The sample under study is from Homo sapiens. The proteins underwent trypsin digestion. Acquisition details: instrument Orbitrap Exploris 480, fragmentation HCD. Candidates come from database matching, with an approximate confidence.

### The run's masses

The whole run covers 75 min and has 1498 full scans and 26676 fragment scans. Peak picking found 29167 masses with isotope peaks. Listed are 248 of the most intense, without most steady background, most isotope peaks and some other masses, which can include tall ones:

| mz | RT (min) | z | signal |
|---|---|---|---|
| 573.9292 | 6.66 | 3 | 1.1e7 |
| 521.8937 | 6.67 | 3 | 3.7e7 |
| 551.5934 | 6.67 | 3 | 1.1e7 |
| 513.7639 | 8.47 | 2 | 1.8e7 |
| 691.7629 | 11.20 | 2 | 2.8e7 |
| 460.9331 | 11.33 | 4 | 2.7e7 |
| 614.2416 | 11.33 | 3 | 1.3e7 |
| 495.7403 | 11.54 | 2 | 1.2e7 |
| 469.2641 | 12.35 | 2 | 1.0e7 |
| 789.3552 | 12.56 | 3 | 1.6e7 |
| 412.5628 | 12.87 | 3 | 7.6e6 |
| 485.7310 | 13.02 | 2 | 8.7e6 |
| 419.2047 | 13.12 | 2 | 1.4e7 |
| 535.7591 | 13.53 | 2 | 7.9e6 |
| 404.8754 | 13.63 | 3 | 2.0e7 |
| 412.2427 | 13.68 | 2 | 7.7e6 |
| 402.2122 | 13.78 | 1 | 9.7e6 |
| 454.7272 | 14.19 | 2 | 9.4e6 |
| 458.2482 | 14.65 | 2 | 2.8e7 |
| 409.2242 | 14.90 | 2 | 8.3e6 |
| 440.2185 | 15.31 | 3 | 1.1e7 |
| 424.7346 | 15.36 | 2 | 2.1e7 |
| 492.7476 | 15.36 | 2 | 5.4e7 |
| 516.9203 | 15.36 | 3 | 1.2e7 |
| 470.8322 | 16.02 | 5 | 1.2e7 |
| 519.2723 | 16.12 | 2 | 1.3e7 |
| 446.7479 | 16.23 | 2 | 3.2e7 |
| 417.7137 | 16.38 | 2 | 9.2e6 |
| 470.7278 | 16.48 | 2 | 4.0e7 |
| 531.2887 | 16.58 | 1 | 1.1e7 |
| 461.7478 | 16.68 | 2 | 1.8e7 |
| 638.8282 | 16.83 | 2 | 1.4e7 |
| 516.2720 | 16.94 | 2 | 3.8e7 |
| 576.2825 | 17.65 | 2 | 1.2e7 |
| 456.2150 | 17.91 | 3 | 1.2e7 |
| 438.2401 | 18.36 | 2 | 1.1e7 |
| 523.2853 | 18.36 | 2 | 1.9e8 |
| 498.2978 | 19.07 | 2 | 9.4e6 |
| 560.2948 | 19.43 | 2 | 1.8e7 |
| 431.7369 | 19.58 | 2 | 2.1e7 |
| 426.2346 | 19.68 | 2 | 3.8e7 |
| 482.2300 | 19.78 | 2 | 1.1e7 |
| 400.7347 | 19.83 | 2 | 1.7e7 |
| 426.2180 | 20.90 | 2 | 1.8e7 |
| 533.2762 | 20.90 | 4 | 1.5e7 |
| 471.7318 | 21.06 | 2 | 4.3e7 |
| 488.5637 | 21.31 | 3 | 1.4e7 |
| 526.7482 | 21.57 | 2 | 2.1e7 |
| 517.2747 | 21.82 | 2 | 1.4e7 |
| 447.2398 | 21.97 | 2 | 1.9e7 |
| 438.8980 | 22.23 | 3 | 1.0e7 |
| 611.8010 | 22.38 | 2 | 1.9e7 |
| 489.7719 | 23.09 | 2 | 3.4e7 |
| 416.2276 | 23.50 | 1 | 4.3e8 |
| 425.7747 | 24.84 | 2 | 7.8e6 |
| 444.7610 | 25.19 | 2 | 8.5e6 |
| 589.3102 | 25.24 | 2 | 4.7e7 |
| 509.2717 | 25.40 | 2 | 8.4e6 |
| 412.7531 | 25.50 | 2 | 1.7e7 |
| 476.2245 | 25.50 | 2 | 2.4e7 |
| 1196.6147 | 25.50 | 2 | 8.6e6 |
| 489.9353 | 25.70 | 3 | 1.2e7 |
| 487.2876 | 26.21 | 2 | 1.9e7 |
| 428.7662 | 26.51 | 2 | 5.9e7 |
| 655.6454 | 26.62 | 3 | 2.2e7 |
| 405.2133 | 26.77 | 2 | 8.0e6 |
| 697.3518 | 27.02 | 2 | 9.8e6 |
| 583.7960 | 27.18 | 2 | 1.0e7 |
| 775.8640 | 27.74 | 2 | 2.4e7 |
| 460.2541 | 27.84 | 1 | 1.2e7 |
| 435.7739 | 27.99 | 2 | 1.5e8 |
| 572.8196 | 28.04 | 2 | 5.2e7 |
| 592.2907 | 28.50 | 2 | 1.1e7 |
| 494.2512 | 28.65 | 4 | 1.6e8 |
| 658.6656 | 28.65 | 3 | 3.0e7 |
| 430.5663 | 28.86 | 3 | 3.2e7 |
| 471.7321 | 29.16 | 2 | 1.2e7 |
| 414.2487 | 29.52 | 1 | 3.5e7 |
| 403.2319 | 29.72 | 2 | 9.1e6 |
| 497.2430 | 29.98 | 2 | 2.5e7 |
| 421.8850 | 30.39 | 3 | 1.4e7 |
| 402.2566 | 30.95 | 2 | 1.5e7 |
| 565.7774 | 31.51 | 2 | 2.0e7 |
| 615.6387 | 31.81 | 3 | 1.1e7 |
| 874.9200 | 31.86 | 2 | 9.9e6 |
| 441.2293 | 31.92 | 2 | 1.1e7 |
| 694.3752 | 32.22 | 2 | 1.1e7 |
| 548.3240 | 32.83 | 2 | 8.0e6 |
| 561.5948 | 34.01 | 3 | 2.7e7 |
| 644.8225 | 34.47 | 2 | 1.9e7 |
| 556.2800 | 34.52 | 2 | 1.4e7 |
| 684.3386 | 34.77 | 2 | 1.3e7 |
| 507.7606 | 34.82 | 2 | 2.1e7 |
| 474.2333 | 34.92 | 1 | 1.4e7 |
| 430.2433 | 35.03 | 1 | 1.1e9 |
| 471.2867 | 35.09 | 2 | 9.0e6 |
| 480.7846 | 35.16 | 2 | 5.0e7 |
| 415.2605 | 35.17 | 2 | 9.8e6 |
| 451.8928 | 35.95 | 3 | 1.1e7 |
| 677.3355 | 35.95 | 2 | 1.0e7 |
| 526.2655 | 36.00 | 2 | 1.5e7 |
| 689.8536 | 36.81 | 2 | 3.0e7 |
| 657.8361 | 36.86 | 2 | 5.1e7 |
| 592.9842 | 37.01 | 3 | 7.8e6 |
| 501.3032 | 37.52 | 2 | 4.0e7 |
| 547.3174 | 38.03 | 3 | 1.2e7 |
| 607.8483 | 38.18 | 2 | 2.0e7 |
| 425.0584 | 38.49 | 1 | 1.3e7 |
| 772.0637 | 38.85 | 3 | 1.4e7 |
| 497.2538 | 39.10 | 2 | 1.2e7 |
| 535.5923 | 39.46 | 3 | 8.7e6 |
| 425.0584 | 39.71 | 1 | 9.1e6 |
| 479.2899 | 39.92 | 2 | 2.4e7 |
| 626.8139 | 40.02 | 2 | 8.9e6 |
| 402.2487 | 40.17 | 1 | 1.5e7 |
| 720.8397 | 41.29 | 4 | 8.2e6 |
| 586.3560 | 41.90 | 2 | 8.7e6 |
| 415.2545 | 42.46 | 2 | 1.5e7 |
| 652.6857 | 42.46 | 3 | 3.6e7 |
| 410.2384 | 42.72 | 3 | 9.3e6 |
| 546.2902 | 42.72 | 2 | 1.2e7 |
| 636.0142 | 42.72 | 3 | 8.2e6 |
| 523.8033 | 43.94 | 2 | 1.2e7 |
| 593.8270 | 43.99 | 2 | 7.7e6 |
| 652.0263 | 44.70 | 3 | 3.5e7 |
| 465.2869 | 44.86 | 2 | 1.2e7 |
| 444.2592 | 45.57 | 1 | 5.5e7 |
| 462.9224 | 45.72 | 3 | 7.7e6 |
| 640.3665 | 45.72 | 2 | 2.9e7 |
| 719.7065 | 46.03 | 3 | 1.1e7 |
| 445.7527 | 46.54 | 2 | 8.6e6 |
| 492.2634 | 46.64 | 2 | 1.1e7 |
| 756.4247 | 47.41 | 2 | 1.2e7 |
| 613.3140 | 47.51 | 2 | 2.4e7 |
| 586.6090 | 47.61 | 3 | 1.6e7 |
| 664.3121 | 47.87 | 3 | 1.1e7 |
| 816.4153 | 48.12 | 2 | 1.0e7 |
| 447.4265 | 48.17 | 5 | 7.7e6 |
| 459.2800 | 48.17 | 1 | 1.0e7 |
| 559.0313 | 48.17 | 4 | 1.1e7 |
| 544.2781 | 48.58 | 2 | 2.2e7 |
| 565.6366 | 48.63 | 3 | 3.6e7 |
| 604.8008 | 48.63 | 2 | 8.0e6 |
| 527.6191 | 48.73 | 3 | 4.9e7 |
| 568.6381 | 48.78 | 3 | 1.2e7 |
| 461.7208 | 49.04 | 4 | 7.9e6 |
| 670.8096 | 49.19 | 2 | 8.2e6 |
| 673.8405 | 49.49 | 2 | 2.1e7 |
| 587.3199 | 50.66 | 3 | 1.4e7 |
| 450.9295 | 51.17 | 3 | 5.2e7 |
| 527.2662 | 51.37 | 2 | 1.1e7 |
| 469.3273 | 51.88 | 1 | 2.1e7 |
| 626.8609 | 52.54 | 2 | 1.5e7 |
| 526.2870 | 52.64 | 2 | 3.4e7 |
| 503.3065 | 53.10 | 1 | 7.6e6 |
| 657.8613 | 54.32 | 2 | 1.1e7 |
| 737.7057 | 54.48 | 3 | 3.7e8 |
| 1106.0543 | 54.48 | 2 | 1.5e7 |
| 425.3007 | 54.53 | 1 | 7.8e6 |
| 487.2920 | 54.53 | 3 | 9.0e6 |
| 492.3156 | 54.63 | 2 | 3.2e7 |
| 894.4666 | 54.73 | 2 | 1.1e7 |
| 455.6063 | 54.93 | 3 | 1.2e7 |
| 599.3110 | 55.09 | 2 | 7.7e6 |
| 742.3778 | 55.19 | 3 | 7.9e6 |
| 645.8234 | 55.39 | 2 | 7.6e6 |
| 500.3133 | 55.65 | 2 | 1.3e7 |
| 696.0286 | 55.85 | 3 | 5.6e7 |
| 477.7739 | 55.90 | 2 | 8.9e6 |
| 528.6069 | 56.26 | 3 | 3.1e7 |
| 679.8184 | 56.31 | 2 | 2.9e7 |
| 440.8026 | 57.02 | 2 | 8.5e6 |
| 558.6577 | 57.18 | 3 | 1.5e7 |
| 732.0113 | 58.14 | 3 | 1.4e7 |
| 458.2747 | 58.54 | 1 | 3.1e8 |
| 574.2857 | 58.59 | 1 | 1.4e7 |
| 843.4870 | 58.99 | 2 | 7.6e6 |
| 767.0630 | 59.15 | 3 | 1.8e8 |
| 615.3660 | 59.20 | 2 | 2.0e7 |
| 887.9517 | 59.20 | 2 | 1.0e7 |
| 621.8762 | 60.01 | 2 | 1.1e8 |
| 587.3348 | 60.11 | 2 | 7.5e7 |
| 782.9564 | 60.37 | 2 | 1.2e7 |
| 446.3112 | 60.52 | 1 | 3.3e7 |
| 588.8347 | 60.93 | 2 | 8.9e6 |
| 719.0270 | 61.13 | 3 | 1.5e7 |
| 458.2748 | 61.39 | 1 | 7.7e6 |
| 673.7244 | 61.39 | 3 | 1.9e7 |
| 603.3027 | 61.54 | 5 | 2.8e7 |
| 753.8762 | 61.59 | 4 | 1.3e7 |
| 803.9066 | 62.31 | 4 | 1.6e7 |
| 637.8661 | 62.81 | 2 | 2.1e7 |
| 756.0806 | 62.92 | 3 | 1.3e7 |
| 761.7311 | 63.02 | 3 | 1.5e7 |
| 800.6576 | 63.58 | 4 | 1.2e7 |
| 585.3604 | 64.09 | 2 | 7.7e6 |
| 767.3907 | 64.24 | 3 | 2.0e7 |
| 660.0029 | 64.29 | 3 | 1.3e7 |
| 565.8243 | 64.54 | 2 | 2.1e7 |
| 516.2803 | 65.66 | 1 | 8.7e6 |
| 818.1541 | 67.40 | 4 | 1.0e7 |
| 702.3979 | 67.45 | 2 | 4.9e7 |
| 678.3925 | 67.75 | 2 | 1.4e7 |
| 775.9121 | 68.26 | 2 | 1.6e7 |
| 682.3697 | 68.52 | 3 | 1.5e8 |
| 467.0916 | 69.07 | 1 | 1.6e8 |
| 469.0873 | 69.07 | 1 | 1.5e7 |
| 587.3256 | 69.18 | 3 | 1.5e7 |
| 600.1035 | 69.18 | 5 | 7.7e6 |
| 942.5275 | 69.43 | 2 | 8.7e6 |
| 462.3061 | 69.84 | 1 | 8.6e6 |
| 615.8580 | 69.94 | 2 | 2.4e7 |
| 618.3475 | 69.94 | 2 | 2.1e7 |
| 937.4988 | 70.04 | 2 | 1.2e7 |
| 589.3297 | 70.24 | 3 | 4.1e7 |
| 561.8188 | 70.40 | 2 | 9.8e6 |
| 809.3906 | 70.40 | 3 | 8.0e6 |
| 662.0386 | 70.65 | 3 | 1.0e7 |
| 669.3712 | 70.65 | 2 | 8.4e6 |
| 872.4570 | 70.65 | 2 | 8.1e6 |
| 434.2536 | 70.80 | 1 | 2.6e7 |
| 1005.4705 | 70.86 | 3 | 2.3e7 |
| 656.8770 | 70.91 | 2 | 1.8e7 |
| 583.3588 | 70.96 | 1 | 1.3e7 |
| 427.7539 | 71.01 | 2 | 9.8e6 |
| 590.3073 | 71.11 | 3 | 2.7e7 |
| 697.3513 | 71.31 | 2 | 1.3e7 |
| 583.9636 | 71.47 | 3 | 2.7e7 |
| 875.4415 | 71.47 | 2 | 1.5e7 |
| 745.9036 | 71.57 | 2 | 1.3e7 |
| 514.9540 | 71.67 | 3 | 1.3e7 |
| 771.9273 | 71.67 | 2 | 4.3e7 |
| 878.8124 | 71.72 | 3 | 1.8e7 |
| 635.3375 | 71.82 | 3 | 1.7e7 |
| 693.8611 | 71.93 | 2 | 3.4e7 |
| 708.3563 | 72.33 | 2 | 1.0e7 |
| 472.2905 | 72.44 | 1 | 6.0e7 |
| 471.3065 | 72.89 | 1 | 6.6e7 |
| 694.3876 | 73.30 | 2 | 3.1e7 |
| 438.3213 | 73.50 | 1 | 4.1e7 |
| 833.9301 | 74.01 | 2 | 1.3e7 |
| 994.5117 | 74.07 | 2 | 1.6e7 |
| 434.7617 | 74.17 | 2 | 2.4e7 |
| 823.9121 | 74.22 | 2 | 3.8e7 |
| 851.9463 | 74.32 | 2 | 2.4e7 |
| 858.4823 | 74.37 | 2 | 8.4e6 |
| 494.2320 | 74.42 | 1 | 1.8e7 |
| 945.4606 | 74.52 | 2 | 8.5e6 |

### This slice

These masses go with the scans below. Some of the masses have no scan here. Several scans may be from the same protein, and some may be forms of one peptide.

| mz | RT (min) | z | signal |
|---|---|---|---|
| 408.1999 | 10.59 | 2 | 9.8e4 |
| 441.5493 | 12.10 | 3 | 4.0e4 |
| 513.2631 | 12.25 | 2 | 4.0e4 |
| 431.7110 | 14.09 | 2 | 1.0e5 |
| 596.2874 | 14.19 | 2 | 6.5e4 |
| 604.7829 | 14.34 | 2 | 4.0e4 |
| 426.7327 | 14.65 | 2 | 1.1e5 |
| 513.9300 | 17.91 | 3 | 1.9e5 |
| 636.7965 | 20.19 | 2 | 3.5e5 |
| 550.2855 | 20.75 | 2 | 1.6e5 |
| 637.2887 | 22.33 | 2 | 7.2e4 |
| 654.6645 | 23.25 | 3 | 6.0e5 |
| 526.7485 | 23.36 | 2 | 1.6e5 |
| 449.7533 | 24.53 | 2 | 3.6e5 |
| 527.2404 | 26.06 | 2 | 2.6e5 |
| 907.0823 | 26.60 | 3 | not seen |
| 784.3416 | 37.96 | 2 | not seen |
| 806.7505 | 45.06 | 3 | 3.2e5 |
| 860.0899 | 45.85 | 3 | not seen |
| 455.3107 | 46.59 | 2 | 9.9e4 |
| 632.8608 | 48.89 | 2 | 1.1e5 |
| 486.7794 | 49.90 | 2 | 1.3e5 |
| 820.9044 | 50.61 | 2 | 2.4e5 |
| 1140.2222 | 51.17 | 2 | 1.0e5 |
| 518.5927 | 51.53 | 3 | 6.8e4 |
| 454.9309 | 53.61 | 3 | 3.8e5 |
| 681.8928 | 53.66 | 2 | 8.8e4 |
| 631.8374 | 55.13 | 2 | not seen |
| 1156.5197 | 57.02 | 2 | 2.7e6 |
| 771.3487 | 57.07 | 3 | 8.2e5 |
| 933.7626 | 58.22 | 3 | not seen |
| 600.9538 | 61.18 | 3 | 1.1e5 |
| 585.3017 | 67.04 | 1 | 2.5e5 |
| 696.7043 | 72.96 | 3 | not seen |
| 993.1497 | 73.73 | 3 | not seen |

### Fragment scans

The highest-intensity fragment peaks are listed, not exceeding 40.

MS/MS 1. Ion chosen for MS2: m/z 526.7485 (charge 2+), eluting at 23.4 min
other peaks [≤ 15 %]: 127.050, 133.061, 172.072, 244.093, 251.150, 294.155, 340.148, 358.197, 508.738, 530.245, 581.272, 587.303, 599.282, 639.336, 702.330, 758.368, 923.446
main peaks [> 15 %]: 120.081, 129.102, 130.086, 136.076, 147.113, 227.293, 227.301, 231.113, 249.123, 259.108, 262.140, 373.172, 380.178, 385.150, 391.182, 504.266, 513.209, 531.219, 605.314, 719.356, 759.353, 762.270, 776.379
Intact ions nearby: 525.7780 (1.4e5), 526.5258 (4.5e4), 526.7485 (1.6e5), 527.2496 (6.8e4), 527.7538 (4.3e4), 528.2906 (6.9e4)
Potential peptides:
1. EFGNTLEDK (high, 99%)
Protein: Apolipoprotein C-I (APOC1, P02654)
Ion assignments: y1 (147.113), y2 (262.140), y3 (391.182), y4 (504.266), y5 (605.314), y6 (719.356), y7 (776.379), y8 (923.446), y1-18 (129.102), y1-17 (130.086), y3-18 (373.172), y5-18 (587.303), y5-18(2+) (294.155), y6-17 (702.330), y7-18 (758.368), y7-17 (759.353), y7-17(2+) (380.178), b2-18 (259.108), b5-18 (531.219), a2 (249.123), int(GN) (172.072), imm(F) (120.081)

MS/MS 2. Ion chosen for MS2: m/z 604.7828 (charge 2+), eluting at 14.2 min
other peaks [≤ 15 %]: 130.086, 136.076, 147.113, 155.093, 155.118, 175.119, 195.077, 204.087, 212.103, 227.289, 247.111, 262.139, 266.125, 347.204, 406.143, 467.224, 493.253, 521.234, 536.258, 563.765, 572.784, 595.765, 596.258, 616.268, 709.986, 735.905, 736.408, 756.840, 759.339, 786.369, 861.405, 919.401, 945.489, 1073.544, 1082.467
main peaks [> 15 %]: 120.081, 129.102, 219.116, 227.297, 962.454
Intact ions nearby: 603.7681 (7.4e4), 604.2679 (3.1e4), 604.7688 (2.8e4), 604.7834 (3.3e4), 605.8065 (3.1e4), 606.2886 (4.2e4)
Potential peptides:
1. M(ox)VTGDNIN(deam)TAR (very low, 30%)
2. M(ox)VTGDN(deam)INTAR (very low, 25%)
Too few site-determining ions to place the modification firmly.
Protein: Plasma membrane calcium-transporting ATPase 4 (ATP2B4, P23634) (or a close relative), if the peptide is right
Ion assignments, taking the likeliest candidate: y1 (175.119), y3 (347.204), y8 (861.405), y9 (962.454), b2 (247.111), y7-18 (786.369), a2 (219.116), precursor-64(2+) (572.784)

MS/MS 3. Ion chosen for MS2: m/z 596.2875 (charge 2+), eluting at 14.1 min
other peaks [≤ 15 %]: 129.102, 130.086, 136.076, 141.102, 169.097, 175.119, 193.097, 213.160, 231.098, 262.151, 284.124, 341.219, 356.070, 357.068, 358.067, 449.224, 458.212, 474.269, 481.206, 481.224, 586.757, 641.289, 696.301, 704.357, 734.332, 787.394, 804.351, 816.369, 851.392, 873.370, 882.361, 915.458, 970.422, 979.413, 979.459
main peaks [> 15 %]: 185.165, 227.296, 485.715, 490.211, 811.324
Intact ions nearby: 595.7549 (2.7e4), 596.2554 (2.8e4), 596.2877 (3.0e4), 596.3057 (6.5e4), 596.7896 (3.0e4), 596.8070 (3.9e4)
Potential peptides:
1. VLPAN(deam)SM(ox)AESR (high, 99%)
Protein: Plasma membrane calcium-transporting ATPase 4 (ATP2B4, P23634)
Ion assignments: y1 (175.119), y2 (262.151), y6 (696.301), y7 (811.324), y8 (882.361), y9 (979.413), y9(2+) (490.211), b2 (213.160), y9-64(2+) (458.212), y9-18(2+) (481.206), a2 (185.165), int(PA-28) (141.102), int(PA) (169.097), int(PAN(deam)) (284.124)

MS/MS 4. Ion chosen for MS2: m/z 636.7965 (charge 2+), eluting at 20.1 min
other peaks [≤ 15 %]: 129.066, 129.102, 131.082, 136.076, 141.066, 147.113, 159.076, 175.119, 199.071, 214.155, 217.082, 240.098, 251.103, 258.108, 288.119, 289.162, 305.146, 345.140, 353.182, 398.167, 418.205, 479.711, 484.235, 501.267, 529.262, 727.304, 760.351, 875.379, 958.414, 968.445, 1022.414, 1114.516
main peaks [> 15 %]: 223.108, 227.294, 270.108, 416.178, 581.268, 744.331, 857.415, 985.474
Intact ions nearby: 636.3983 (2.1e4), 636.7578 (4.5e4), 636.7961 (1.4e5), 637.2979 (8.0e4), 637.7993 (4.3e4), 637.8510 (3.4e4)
Potential peptides:
1. ASEQIYYENR (high, 99%)
Protein: Anthrax toxin receptor 1 (ANTXR1, Q9H6X2)
Ion assignments: y1 (175.119), y2 (289.162), y3 (418.205), y4 (581.268), y5 (744.331), y6 (857.415), y7 (985.474), y8 (1114.516), b2 (159.076), b3 (288.119), b4 (416.178), b5 (529.262), y5-17 (727.304), y7-17 (968.445), y7-18(2+) (484.235), b2-18 (141.066), b3-18 (270.108), b4-18 (398.167), a2 (131.082), a5 (501.267), int(SE-18) (199.071), int(SE) (217.082), int(EQ-18) (240.098), int(EQ) (258.108), int(SEQ) (345.140), imm(Y) (136.076)

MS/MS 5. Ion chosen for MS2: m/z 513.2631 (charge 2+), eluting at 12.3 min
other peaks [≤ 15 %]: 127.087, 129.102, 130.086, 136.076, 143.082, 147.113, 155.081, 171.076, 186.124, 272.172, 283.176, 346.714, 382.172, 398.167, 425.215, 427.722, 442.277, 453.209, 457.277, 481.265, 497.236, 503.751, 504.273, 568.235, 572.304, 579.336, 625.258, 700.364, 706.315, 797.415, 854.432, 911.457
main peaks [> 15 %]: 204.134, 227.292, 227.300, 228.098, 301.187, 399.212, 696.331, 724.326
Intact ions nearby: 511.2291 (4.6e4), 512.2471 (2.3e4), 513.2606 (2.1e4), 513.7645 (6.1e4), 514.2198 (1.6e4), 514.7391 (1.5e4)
Potential peptides:
1. M(ox)ADLHAVPR (fairly high, 90%)
Protein: Dihydropyrimidinase-related protein 3 (DPYSL3, Q14195)
Ion assignments: y2 (272.172), y4 (442.277), y5 (579.336), y6(2+) (346.714), b2-64 (155.081), precursor-64(2+) (481.265)

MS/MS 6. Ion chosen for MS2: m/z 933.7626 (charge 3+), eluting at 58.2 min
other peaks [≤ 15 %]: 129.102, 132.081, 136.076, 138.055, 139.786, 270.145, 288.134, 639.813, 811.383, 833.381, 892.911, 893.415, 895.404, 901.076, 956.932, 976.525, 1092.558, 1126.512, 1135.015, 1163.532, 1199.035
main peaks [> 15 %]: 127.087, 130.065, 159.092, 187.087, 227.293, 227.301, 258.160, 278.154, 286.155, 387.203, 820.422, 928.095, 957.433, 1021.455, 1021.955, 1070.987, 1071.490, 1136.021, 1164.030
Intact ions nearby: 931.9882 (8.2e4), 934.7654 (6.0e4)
Potential peptides:
1. VWTSGQVEEYDLDADDINSRVEMK (fairly high, 90%)
Protein: Aquaporin-1 (AQP1, P29972)
Ion assignments: y2 (278.154), y8 (976.525), y16(2+) (956.932), y17(2+) (1021.455), y18(2+) (1070.987), y19(2+) (1135.015), y20(2+) (1163.532), b2 (286.155), b3 (387.203), y1-18 (129.102), y19-17(2+) (1126.512), a2 (258.160), precursor-17(3+) (928.095), imm(Y) (136.076), imm(W) (159.092), y17(2+) 13C (1021.955), y18(2+) 13C (1071.490)

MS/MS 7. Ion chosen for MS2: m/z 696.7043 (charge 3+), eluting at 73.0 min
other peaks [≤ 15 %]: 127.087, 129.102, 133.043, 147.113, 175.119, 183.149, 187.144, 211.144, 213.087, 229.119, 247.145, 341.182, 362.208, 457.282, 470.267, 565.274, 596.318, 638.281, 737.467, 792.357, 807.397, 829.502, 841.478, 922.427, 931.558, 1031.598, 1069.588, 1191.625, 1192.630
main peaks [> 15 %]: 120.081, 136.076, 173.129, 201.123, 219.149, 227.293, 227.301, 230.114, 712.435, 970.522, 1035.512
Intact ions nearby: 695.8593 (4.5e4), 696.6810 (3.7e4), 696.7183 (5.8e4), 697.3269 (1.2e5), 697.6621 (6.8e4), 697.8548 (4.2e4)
Potential peptides: not identified

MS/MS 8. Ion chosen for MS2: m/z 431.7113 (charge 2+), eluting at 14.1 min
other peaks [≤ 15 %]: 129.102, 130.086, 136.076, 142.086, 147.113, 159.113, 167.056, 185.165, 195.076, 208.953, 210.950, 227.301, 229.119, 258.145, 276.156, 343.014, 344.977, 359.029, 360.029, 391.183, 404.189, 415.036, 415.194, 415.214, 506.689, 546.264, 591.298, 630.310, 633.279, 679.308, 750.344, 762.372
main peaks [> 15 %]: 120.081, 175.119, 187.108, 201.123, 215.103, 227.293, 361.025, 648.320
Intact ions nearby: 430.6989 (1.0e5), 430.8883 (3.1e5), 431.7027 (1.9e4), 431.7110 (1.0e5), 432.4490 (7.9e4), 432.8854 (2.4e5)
Potential peptides:
1. DVGSLDEK (high, 99%)
Protein: Protein S100-A13 (S100A13, Q99584)
Ion assignments: y1 (147.113), y2 (276.156), y3 (391.183), y5 (591.298), y6 (648.320), b2 (215.103), y1-18 (129.102), y1-17 (130.086), y2-18 (258.145), y6-18 (630.310), a2 (187.108), int(SL) (201.123), int(LD) (229.119)

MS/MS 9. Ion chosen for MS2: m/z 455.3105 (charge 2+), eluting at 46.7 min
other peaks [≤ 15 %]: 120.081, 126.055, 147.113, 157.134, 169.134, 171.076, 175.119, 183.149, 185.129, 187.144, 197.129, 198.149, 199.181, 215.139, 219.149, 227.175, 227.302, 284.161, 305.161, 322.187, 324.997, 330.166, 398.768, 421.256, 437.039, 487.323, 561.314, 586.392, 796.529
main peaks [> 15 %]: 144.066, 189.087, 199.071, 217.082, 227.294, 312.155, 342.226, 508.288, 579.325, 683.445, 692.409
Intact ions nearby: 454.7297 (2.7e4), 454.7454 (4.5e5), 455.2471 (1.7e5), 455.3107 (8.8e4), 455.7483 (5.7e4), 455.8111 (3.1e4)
Potential peptides:
1. LIPVLQVK (fairly high, 90%)
Protein: KN motif and ankyrin repeat domain-containing protein 2 (KANK2, Q63ZY3)
Ion assignments: y1 (147.113), y4 (487.323), y5 (586.392), y6 (683.445), y6(2+) (342.226), y7 (796.529), y7(2+) (398.768), b2 (227.175), a2 (199.181)
Looks chimeric with: DTLASVFR (2+, m/z 454.75): y1 (175.119), b2 (217.082), y2 (322.187), b3 (330.166), y3 (421.256), y4 (508.288), y5 (579.325), y6 (692.409)

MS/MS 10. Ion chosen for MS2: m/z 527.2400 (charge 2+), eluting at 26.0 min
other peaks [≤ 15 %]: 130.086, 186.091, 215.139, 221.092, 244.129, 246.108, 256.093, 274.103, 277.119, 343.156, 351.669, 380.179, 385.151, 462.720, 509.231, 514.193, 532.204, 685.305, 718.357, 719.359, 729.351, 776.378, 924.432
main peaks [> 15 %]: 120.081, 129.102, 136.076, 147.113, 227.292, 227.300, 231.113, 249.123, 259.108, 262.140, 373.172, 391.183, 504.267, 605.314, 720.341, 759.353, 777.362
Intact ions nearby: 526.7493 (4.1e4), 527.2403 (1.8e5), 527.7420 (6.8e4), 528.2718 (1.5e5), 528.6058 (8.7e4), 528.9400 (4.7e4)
Against scan 1, this peptide measures about 0.98 Da heavier. The peaks in common include that scan's y1, y2, y3, y4 and y5. Shifted by that mass: that scan's y6 to 720.341, y7 to 777.362, y8 to 924.432.
Potential peptides:
1. EFGN(deam)TLEDK (high, 98%)
Protein: Apolipoprotein C-I (APOC1, P02654)
Ion assignments: y1 (147.113), y2 (262.140), y3 (391.183), y4 (504.267), y5 (605.314), y6 (720.341), y7 (777.362), y8 (924.432), y8(2+) (462.720), b2 (277.119), y1-18 (129.102), y1-17 (130.086), y2-18 (244.129), y3-18 (373.172), y6-18(2+) (351.669), y7-18 (759.353), y7-18(2+) (380.179), b2-18 (259.108), b5-18 (532.204), a2 (249.123), int(TL) (215.139), int(GN(deam)T-18) (256.093), int(GN(deam)T) (274.103), imm(F) (120.081)

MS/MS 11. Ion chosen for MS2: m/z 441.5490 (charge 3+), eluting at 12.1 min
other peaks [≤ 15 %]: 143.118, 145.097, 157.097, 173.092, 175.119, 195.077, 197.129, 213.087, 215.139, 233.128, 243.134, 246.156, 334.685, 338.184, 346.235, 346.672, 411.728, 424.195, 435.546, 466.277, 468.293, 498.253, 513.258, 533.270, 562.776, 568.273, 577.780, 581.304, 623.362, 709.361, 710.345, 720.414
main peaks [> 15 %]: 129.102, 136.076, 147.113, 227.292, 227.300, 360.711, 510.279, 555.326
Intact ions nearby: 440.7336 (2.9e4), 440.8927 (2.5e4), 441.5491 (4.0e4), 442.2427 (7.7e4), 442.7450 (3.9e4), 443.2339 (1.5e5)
Potential peptides:
1. QEDQLQDYRK (high, 99%)
Protein: Protein GOLM2 (GOLM2, Q6P4E1)
Ion assignments: y1 (147.113), y3 (466.277), y4 (581.304), y5 (709.361), y6(2+) (411.728), y8(2+) (533.270), y1-18 (129.102), y5-17(2+) (346.672), precursor-18(3+) (435.546), imm(Y) (136.076)

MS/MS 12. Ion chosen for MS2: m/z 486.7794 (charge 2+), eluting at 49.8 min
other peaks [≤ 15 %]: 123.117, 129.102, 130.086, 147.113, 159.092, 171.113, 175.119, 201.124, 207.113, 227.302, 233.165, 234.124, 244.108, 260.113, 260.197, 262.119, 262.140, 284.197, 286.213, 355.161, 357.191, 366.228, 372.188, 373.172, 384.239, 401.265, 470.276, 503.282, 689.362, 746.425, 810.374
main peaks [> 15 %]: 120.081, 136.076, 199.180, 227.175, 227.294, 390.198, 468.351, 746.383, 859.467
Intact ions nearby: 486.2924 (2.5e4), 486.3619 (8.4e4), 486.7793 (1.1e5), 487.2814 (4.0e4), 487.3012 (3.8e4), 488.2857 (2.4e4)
Potential peptides:
1. LLGWIQN(deam)K (high, 99%)
Protein: Filamin-A (FLNA, P21333) (or a close relative)
Ion assignments: y1 (147.113), y2 (262.140), y3 (390.198), y4 (503.282), y5 (689.362), y6 (746.383), y7 (859.467), b2 (227.175), b3 (284.197), b4 (470.276), y1-18 (129.102), y1-17 (130.086), y3-18 (372.188), y3-17 (373.172), a2 (199.180), int(LG) (171.113), int(GW) (244.108), int(LGW) (357.191), imm(W) (159.092)

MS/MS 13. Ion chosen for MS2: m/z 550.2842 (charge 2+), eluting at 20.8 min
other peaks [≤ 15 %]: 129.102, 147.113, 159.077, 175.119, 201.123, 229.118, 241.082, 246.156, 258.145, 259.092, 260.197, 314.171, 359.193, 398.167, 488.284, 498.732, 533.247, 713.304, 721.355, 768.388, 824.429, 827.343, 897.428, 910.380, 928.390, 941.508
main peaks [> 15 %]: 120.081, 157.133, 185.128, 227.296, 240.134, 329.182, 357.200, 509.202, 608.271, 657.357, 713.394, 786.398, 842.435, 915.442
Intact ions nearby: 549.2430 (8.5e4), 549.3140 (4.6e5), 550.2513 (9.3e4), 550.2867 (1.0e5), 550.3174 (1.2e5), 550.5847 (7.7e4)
Potential peptides:
1. ALEEPANDIK (high, 99%)
Protein: Endothelial cell-selective adhesion molecule (ESAM, Q96AP7)
Ion assignments: y1 (147.113), y2 (260.197), y6 (657.357), y6(2+) (329.182), y7 (786.398), y8 (915.442), b2 (185.128), b3 (314.171), y1-18 (129.102), y7-18 (768.388), y8-18 (897.428), a2 (157.133), int(PAND) (398.167)
Looks chimeric with: GTVEPQLEAR (2+, m/z 550.29): b2 (159.077), y1 (175.119), y2 (246.156), b3 (258.145), y4 (488.284), y6 (713.394), y7 (842.435), y8 (941.508)

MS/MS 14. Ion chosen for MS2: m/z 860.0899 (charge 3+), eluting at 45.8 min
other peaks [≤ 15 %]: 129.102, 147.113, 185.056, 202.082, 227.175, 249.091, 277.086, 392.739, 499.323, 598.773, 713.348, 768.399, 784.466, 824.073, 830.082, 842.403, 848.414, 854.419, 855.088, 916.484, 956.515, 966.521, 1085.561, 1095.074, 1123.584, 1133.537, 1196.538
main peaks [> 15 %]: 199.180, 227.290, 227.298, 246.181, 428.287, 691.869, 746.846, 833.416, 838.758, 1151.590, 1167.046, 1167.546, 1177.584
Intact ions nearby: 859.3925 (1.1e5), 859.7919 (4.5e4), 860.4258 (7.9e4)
Potential peptides:
1. M(ox)EGGGAEVHAQLPSLEGDLRGPDVK (fairly high, 90%)
Protein: Neuroblast differentiation-associated protein AHNAK (AHNAK, Q09666)
Ion assignments: y1 (147.113), y2 (246.181), y7 (784.466), y7(2+) (392.739), y9 (956.515), y10 (1085.561), y13(2+) (691.869), y17(2+) (916.484), y23(2+) (1151.590), b2 (277.086), b12 (1196.538), b12(2+) (598.773), b23(2+) (1167.046), y1-18 (129.102), a2 (249.091), precursor-64(3+) (838.758), precursor-17(3+) (854.419), b23(2+) 13C (1167.546)

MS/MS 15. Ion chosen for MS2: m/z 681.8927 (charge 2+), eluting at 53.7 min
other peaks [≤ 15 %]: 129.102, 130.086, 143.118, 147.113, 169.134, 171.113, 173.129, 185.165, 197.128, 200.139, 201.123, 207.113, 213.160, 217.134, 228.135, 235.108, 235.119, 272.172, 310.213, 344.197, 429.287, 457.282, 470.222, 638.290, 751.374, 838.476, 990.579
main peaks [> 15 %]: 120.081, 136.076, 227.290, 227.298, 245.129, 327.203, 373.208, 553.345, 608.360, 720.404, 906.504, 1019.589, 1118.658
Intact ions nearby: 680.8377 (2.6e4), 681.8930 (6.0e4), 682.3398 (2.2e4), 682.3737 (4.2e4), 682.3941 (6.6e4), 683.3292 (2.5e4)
Potential peptides:
1. FPVISVPHLPEK (high, 99%)
Protein: Sorting nexin-18 (SNX18, Q96RF0)
Ion assignments: y1 (147.113), y3 (373.208), y6 (720.404), y8 (906.504), y9 (1019.589), y10 (1118.658), y11(2+) (608.360), b2 (245.129), b3 (344.197), b4 (457.282), b9 (990.579), y1-18 (129.102), y1-17 (130.086), a2 (217.134), a4 (429.287), int(PVI) (310.213), imm(F) (120.081)

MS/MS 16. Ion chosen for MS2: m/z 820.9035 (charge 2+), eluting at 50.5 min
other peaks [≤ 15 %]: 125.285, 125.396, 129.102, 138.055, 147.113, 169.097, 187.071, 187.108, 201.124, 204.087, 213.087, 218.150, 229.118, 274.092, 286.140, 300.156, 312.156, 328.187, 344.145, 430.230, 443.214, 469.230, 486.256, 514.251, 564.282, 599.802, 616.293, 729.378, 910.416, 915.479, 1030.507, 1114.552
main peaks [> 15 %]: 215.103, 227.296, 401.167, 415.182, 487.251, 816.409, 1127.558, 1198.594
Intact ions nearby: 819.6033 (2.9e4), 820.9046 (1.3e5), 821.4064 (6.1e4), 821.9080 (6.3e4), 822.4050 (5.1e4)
Potential peptides:
1. VDIDAPDVSIEGPDAK (high, 99%)
Protein: Neuroblast differentiation-associated protein AHNAK (AHNAK, Q09666)
Ion assignments: y1 (147.113), y2 (218.150), y4 (430.230), y5 (487.251), y6 (616.293), y7 (729.378), y8 (816.409), y9 (915.479), y10 (1030.507), y11 (1127.558), y11(2+) (564.282), y12 (1198.594), y12(2+) (599.802), b2 (215.103), b3 (328.187), b4 (443.214), b5 (514.251), y1-18 (129.102), y2-17 (201.124), a2 (187.108), a5 (486.256), int(AP) (169.097), int(DA) (187.071), int(PD) (213.087), int(DI) (229.118), int(IDA) (300.156), int(PDV) (312.156), int(DID) (344.145), int(DIDA) (415.182)

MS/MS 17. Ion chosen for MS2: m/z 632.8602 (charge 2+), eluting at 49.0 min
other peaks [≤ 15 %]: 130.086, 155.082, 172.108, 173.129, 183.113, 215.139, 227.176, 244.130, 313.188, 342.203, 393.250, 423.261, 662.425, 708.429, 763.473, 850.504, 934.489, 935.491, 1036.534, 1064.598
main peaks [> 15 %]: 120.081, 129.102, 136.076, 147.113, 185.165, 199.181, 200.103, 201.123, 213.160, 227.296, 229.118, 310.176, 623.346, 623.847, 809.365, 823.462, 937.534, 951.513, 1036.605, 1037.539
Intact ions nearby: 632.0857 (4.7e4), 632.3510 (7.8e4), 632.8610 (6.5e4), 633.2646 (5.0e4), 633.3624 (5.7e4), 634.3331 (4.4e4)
Potential peptides:
1. EVVSSTGVLFVK (high, 99%)
Protein: Inactive tyrosine-protein kinase transmembrane receptor ROR1 (ROR1, Q01973)
Ion assignments: y1 (147.113), y3 (393.250), y6 (662.425), y7 (763.473), y8 (850.504), y9 (937.534), y10 (1036.605), b2 (229.118), y1-18 (129.102), y1-17 (130.086), b3-18 (310.176), a2 (201.123), int(VL-28) (185.165), int(VL) (213.160), imm(F) (120.081)

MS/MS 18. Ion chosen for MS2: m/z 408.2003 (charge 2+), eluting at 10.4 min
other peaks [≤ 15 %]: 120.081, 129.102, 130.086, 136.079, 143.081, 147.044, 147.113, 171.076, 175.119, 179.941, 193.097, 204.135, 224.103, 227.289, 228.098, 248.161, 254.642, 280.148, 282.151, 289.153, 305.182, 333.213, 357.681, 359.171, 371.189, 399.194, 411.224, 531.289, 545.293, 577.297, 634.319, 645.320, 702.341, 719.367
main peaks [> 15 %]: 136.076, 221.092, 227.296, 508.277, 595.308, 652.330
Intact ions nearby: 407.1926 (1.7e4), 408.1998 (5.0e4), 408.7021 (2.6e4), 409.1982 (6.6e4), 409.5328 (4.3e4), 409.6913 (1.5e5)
Potential peptides:
1. YGSPYTK (high, 99%)
Protein: Growth arrest-specific protein 6 (GAS6, Q14393)
Ion assignments: y1 (147.113), y2 (248.161), y3 (411.224), y4 (508.277), y4(2+) (254.642), y5 (595.308), y6 (652.330), b2 (221.092), y1-18 (129.102), y1-17 (130.086), y5-18 (577.297), y5-18(2+) (289.153), y6-18 (634.319), a2 (193.097), precursor-18(2+) (399.194), imm(Y) (136.076)

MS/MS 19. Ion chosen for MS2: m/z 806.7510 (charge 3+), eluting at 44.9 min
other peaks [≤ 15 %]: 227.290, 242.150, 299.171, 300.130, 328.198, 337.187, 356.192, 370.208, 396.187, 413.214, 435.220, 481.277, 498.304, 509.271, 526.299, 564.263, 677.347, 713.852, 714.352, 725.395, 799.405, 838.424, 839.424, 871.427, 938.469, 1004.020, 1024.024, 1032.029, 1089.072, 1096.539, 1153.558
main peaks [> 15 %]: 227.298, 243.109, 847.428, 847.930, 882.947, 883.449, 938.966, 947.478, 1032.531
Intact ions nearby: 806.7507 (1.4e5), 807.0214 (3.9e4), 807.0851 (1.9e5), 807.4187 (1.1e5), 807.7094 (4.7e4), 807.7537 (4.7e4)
Potential peptides:
1. GGQIGLQAPGLSVSGPQGHLESGSGK (high, 99%)
Protein: Neuroblast differentiation-associated protein AHNAK (AHNAK, Q09666)
Ion assignments: y5 (435.220), y6 (564.263), y7 (677.347), y9 (871.427), y11 (1096.539), y12 (1153.558), y15(2+) (713.852), y18(2+) (847.428), y19(2+) (882.947), y22(2+) (1032.029), b3 (243.109), b4 (356.192), b5 (413.214), b6 (526.299), b8 (725.395), y18-18(2+) (838.424), y20-17(2+) (938.469), b5-17 (396.187), b6-17 (509.271), a4 (328.198), a6 (498.304), int(QI) (242.150), int(GQI) (299.171), int(GLQA) (370.208), y15(2+) 13C (714.352), y18(2+) 13C (847.930), y19(2+) 13C (883.449), y20-17(2+) 13C (938.966), y22(2+) 13C (1032.531)

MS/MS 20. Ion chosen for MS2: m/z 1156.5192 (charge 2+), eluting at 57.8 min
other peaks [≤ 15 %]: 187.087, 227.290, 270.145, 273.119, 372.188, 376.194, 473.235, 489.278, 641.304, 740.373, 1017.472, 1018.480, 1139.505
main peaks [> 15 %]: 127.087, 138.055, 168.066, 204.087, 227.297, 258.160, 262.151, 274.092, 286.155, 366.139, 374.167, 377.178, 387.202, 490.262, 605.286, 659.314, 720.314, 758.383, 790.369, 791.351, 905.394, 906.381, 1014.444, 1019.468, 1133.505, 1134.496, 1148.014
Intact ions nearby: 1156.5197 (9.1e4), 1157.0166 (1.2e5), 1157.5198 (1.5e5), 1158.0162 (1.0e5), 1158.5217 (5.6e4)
Against scan 6, the neutral mass is about 487.24 Da lighter. The peaks in common include scan 6's b2 and b3. Shifted by that mass: scan 6's y8 to 489.278 (y4 here).
Potential peptides:
1. VWTSGQVEEYDLDADDINSR (high, 99%)
Protein: Aquaporin-1 (AQP1, P29972)
Ion assignments: y2 (262.151), y3 (376.194), y4 (489.278), y7 (790.369), y8 (905.394), y9 (1018.480), y10 (1133.505), b2 (286.155), b3 (387.202), b6 (659.314), b7 (758.383), b6-18 (641.304), b7-18 (740.373), a2 (258.160), precursor-17(2+) (1148.014), int(SGQ) (273.119), int(SGQV) (372.188), int(TSGQ) (374.167)

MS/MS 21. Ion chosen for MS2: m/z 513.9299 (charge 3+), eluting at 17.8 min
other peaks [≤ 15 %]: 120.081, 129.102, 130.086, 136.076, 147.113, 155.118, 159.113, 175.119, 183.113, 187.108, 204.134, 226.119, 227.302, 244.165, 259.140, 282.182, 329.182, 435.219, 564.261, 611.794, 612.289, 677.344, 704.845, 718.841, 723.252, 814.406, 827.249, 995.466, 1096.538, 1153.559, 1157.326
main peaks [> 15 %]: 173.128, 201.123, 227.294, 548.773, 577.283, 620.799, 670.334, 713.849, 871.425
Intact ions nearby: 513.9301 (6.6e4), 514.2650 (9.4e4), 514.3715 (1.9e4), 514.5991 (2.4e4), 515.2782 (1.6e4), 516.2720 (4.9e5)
Compared with scan 19, the neutral mass is about 878.46 Da lighter. The peaks in common include scan 19's y5, y6, y7, y9, y11, y12 and y15(2+).
Potential peptides:
1. LSVSGPQGHLESGSGK (high, 99%)
Protein: Neuroblast differentiation-associated protein AHNAK (AHNAK, Q09666)
Ion assignments: y1 (147.113), y2 (204.134), y5 (435.219), y6 (564.261), y7 (677.344), y8 (814.406), y9 (871.425), y11 (1096.538), y11(2+) (548.773), y12 (1153.559), y12(2+) (577.283), y13(2+) (620.799), y14(2+) (670.334), y15(2+) (713.849), b2 (201.123), y1-18 (129.102), y1-17 (130.086), y2-17 (187.108), y13-18(2+) (611.794), y13-17(2+) (612.289), y15-18(2+) (704.845), b2-18 (183.113), b3-18 (282.182), a2 (173.128), int(PQ) (226.119)

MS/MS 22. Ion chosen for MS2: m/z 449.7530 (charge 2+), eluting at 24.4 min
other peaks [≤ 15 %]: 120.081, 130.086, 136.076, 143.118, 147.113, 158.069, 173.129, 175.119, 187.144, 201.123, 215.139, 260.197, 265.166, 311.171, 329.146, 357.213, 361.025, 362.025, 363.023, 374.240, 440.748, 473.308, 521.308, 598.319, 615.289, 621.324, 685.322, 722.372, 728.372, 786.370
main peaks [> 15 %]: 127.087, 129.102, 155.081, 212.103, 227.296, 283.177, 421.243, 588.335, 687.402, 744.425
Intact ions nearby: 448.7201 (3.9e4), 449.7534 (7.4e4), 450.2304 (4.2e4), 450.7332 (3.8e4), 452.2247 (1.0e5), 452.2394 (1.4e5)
Potential peptides:
1. GPGVDVNLK (high, 99%)
Protein: Neuroblast differentiation-associated protein AHNAK (AHNAK, Q09666)
Ion assignments: y1 (147.113), y2 (260.197), y3 (374.240), y4 (473.308), y5 (588.335), y6 (687.402), y7 (744.425), y8(2+) (421.243), b2 (155.081), b3 (212.103), b4 (311.171), y1-18 (129.102), y1-17 (130.086), y3-17 (357.213), a2 (127.087), a4 (283.177), precursor-18(2+) (440.748), int(DVN) (329.146)

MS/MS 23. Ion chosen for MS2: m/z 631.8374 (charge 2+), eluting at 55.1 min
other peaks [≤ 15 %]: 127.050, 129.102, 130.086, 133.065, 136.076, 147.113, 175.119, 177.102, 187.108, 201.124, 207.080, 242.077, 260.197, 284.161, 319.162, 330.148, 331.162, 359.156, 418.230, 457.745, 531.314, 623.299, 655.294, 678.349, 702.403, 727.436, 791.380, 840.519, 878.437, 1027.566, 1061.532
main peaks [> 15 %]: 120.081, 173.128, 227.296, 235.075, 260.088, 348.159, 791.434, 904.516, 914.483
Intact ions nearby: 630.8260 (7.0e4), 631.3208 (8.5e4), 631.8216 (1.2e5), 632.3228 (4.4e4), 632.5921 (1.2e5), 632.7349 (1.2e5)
Potential peptides:
1. GSDVIIM(ox)LVGN(deam)K (high, 98%)
Protein: Ras-related protein Rab-6A (RAB6A, P20340) (or a close relative)
Ion assignments: y1 (147.113), y3 (319.162), y4 (418.230), y5 (531.314), y6 (678.349), y7 (791.434), y8 (904.516), b3 (260.088), b4 (359.156), y1-18 (129.102), y1-17 (130.086), y6-17(2+) (331.162), y7-64 (727.436), y8-64 (840.519), b2-18 (127.050), b3-18 (242.077)

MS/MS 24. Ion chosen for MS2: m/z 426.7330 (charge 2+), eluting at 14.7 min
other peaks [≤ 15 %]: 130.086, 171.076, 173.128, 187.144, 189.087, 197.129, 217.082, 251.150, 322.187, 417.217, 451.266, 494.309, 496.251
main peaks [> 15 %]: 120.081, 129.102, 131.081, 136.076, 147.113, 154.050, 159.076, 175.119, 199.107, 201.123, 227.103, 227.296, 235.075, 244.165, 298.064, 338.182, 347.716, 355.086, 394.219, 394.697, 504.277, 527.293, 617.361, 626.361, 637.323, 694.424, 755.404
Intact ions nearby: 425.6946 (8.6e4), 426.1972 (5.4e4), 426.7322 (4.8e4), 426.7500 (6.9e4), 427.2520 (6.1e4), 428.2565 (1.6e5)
Potential peptides:
1. PEVSVGHK (high, 99%)
Protein: Neuroblast differentiation-associated protein AHNAK (AHNAK, Q09666)
Ion assignments: y1 (147.113), y5 (527.293), y6 (626.361), y7 (755.404), b2 (227.103), y1-18 (129.102), y1-17 (130.086), a2 (199.107)

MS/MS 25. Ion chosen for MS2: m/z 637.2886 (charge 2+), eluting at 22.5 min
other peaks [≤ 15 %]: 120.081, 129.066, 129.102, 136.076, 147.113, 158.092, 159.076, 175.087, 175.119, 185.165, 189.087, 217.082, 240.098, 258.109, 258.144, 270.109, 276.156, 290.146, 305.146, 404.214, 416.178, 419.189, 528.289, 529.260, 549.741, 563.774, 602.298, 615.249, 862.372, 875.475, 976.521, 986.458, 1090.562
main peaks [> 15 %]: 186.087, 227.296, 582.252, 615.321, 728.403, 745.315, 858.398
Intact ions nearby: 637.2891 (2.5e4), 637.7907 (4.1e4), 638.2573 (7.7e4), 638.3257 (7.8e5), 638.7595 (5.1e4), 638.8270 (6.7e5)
Relative to scan 4, this peptide measures about 0.98 Da heavier. The peaks in common include that scan's b2, b4, b5 and y1. Moved by the same mass: that scan's y2 to 290.146, y3 to 419.189, y4 to 582.252, y5 to 745.315, y6 to 858.398.
Potential peptides:
1. ASEQIYYEN(deam)R (high, 99%)
Protein: Anthrax toxin receptor 1 (ANTXR1, Q9H6X2)
Ion assignments: y1 (175.119), y2 (290.146), y3 (419.189), y4 (582.252), y5 (745.315), y6 (858.398), y7 (986.458), b2 (159.076), b4 (416.178), b5 (529.260), y1-17 (158.092), y8-17(2+) (549.741), b3-18 (270.109), imm(Y) (136.076)

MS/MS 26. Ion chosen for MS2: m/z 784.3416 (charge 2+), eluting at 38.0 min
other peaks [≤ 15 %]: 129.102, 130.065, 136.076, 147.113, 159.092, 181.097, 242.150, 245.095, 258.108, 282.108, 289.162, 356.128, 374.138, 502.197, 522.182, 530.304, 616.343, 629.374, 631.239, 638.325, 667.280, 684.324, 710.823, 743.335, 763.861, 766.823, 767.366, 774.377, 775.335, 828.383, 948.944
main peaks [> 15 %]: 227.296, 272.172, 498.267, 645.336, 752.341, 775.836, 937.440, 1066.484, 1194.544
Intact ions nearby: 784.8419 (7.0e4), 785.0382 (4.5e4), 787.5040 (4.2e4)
Potential peptides:
1. M(ox)PEQEYEFPEPR (high, 99%)
Protein: Anthrax toxin receptor 1 (ANTXR1, Q9H6X2)
Ion assignments: y2 (272.172), y4 (498.267), y5 (645.336), y6 (774.377), y7 (937.440), y8 (1066.484), y9 (1194.544), y11(2+) (710.823), b2 (245.095), b3 (374.138), b4 (502.197), b5 (631.239), b2-64 (181.097), b3-18 (356.128), precursor-64(2+) (752.341), precursor-18(2+) (775.335), int(EQ) (258.108), imm(Y) (136.076), precursor-18(2+) 13C (775.836)

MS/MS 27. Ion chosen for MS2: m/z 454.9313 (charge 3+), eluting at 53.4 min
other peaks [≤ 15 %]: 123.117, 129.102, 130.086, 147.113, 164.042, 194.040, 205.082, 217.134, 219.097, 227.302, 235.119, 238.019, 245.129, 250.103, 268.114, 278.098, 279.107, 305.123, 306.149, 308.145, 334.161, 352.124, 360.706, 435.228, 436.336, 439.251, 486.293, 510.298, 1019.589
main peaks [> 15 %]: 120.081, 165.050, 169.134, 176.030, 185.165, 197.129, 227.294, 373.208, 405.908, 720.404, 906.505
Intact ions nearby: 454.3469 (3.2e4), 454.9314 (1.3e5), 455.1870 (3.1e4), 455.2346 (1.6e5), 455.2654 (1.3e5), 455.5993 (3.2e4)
Same neutral mass as scan 15, in a different charge state and at about the same time. Shared peaks include scan 15's b2, y1, y3, y6, y8 and y9.
Potential peptides:
1. FPVISVPHLPEK (high, 99%)
Protein: Sorting nexin-18 (SNX18, Q96RF0)
Ion assignments: y1 (147.113), y3 (373.208), y4 (486.293), y6 (720.404), y6(2+) (360.706), y8 (906.505), y9 (1019.589), y9(2+) (510.298), y11(3+) (405.908), b2 (245.129), b8(2+) (439.251), y1-18 (129.102), y1-17 (130.086), a2 (217.134), imm(F) (120.081)

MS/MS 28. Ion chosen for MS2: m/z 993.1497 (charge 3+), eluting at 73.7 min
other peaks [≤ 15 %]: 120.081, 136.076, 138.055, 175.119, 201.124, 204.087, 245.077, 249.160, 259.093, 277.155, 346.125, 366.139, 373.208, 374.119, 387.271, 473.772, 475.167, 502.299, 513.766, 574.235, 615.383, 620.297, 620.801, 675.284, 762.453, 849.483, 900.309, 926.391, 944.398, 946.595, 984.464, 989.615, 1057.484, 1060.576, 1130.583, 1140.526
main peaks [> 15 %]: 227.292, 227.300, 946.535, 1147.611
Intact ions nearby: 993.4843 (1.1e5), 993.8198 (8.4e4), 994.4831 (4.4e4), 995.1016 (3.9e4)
Potential peptides:
1. YLSSNYSEITVTDEEVSNPSFLDLVR (fairly high, 90%)
Protein: Solute carrier family 22 member 3 (SLC22A3, O75751)
Ion assignments: y1 (175.119), y3 (387.271), y4 (502.299), y5 (615.383), y6 (762.453), y7 (849.483), y8 (946.535), y8(2+) (473.772), y9 (1060.576), y10 (1147.611), b2 (277.155), b8 (944.398), b9 (1057.484), y10-17 (1130.583), b8-18 (926.391), b10-18 (1140.526), a2 (249.160), int(LS) (201.124), int(DE) (245.077), int(EE) (259.093), int(TDE) (346.125), int(DEE) (374.119), int(TDEE) (475.167), imm(F) (120.081), imm(Y) (136.076)

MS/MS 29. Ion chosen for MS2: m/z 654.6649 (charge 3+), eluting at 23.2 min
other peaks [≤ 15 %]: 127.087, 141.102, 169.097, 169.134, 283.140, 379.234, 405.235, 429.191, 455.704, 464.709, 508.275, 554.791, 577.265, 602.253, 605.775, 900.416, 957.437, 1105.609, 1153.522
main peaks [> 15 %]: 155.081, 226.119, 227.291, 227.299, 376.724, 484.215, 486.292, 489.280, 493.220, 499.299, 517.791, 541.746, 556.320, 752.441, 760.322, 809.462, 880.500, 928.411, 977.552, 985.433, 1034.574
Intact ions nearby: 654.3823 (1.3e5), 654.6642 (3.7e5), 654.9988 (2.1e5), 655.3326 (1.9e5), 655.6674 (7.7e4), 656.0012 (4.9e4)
Potential peptides:
1. SGDRGETGPAGPAGPVGPVGAR (fairly high, 90%)
Protein: Collagen alpha-1(I) chain (COL1A1, P02452)
Ion assignments: y5 (499.299), y6 (556.320), y8 (752.441), y8(2+) (376.724), y9 (809.462), y9(2+) (405.235), y10 (880.500), y11 (977.552), y11(2+) (489.280), y12 (1034.574), y12(2+) (517.791), y13 (1105.609), b6 (602.253), b8 (760.322), b9(2+) (429.191), b10 (928.411), b10(2+) (464.709), b11 (985.433), b11(2+) (493.220), b12(2+) (541.746), b13 (1153.522), b13(2+) (577.265), b14(2+) (605.775), b10-18(2+) (455.704), b11-18(2+) (484.215), a10 (900.416), a11 (957.437), int(GP-28) (127.087), int(PA-28) (141.102), int(GP) (155.081), int(PA) (169.097), int(GPA) (226.119), int(GPAG) (283.140)

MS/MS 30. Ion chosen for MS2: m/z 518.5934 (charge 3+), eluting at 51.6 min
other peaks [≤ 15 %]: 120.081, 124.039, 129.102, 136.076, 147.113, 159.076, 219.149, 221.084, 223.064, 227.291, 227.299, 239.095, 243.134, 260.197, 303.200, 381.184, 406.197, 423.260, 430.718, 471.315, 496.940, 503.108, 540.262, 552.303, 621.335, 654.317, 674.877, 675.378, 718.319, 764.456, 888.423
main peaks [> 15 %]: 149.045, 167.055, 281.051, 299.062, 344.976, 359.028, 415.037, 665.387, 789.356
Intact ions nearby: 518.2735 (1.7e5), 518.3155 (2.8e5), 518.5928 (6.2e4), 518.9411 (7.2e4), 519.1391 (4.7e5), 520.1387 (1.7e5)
Potential peptides:
1. FVLDYHFEEVQK (fairly high, 90%)
Protein: Copine-2 (CPNE2, Q96FN4)
Ion assignments: y1 (147.113), y8(2+) (540.262), y10(2+) (654.317), y1-18 (129.102), a2 (219.149), imm(F) (120.081), imm(Y) (136.076)
Looks chimeric with: GM(ox)LREDAVLEYLK (3+, m/z 518.27): y2 (260.197), y3 (423.260), y4 (552.303), y5 (665.387), b6 (718.319), y6 (764.456), b7 (789.356), b8 (888.423)

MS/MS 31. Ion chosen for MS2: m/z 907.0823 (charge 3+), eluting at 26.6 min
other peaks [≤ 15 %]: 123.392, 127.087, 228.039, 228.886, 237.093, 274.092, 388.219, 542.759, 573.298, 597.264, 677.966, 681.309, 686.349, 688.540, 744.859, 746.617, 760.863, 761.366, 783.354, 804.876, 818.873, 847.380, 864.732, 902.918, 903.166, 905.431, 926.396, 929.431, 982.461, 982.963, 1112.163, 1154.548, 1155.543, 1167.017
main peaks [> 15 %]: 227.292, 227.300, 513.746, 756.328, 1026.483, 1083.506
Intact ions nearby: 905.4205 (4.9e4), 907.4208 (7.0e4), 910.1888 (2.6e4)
Potential peptides:
1. GAP(ox)GDRGEP(ox)GPP(ox)GPAGFAGPP(ox)GADGQP(ox)GAK (very low, 35%)
Protein: Collagen alpha-1(I) chain (COL1A1, P02452), if the peptide is right
Ion assignments: y4 (388.219), y6 (573.298), y10 (929.431), y11 (1026.483), y11(2+) (513.746), y12 (1083.506), y13 (1154.548), y22(2+) (982.461), b8 (756.328), b10 (926.396), b13(2+) (597.264), b15(2+) (681.309), b17(2+) (783.354), b18(2+) (818.873), b19(2+) (847.380), y22(2+) 13C (982.963)

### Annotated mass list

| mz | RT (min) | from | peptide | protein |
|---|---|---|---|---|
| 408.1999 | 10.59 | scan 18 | YGSPYTK | GAS6 |
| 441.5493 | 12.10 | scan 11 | QEDQLQDYRK | GOLM2 |
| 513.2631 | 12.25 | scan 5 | M(ox)ADLHAVPR | DPYSL3 |
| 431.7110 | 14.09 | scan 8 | DVGSLDEK | S100A13 |
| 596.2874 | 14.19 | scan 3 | VLPAN(deam)SM(ox)AESR | ATP2B4 |
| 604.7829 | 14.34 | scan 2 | M(ox)VTGDNIN(deam)TAR (only a guess) | ATP2B4 (or a close relative), if the peptide is right |
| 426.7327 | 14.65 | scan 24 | PEVSVGHK | AHNAK |
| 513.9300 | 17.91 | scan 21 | LSVSGPQGHLESGSGK | AHNAK |
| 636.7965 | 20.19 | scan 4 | ASEQIYYENR | ANTXR1 |
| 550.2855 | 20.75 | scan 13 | ALEEPANDIK | ESAM |
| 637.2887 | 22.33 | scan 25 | ASEQIYYEN(deam)R | ANTXR1 |
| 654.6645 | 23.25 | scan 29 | SGDRGETGPAGPAGPVGPVGAR | COL1A1 |
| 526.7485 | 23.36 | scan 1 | EFGNTLEDK | APOC1 |
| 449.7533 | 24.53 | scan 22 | GPGVDVNLK | AHNAK |
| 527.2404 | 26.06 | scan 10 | EFGN(deam)TLEDK | APOC1 |
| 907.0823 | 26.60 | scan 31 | GAP(ox)GDRGEP(ox)GPP(ox)GPAGFAGPP(ox)GADGQP(ox)GAK (only a guess) | COL1A1, if the peptide is right |
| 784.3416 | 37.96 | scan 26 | M(ox)PEQEYEFPEPR | ANTXR1 |
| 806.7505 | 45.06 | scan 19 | GGQIGLQAPGLSVSGPQGHLESGSGK | AHNAK |
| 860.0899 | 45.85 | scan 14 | M(ox)EGGGAEVHAQLPSLEGDLRGPDVK | AHNAK |
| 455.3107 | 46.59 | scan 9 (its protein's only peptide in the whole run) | LIPVLQVK | KANK2 (rests on one peptide) |
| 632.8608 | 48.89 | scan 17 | EVVSSTGVLFVK | ROR1 |
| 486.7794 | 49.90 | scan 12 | LLGWIQN(deam)K | FLNA (or a close relative) |
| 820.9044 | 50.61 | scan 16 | VDIDAPDVSIEGPDAK | AHNAK |
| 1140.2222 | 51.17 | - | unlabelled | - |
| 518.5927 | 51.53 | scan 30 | FVLDYHFEEVQK | CPNE2 |
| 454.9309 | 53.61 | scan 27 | FPVISVPHLPEK | SNX18 |
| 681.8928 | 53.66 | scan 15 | FPVISVPHLPEK | SNX18 |
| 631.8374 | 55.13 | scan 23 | GSDVIIM(ox)LVGN(deam)K | RAB6A (or a close relative) |
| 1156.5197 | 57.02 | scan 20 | VWTSGQVEEYDLDADDINSR | AQP1 |
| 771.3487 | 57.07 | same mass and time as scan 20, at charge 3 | VWTSGQVEEYDLDADDINSR | AQP1 |
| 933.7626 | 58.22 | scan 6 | VWTSGQVEEYDLDADDINSRVEMK | AQP1 |
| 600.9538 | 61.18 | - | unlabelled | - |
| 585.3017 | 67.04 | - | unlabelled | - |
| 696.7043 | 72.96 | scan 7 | unlabelled | - |
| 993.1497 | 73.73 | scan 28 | YLSSNYSEITVTDEEVSNPSFLDLVR | SLC22A3 |

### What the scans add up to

- Scans 4, 25 and 26: 2 peptides of Anthrax toxin receptor 1 (ANTXR1, Q9H6X2). These scans cover residues 127-136 and 420-431 of its 564 residues.
- Scans 6 and 20: 2 peptides of Aquaporin-1 (AQP1, P29972). These scans cover residues 244-267 of its 269 residues.
- Scans 14, 16, 19, 21, 22 and 24: 6 peptides of Neuroblast differentiation-associated protein AHNAK (AHNAK, Q09666). These scans cover residues 334-341, 4352-4367, 5248-5272, 5435-5443 and 5630-5655 of its 5890 residues.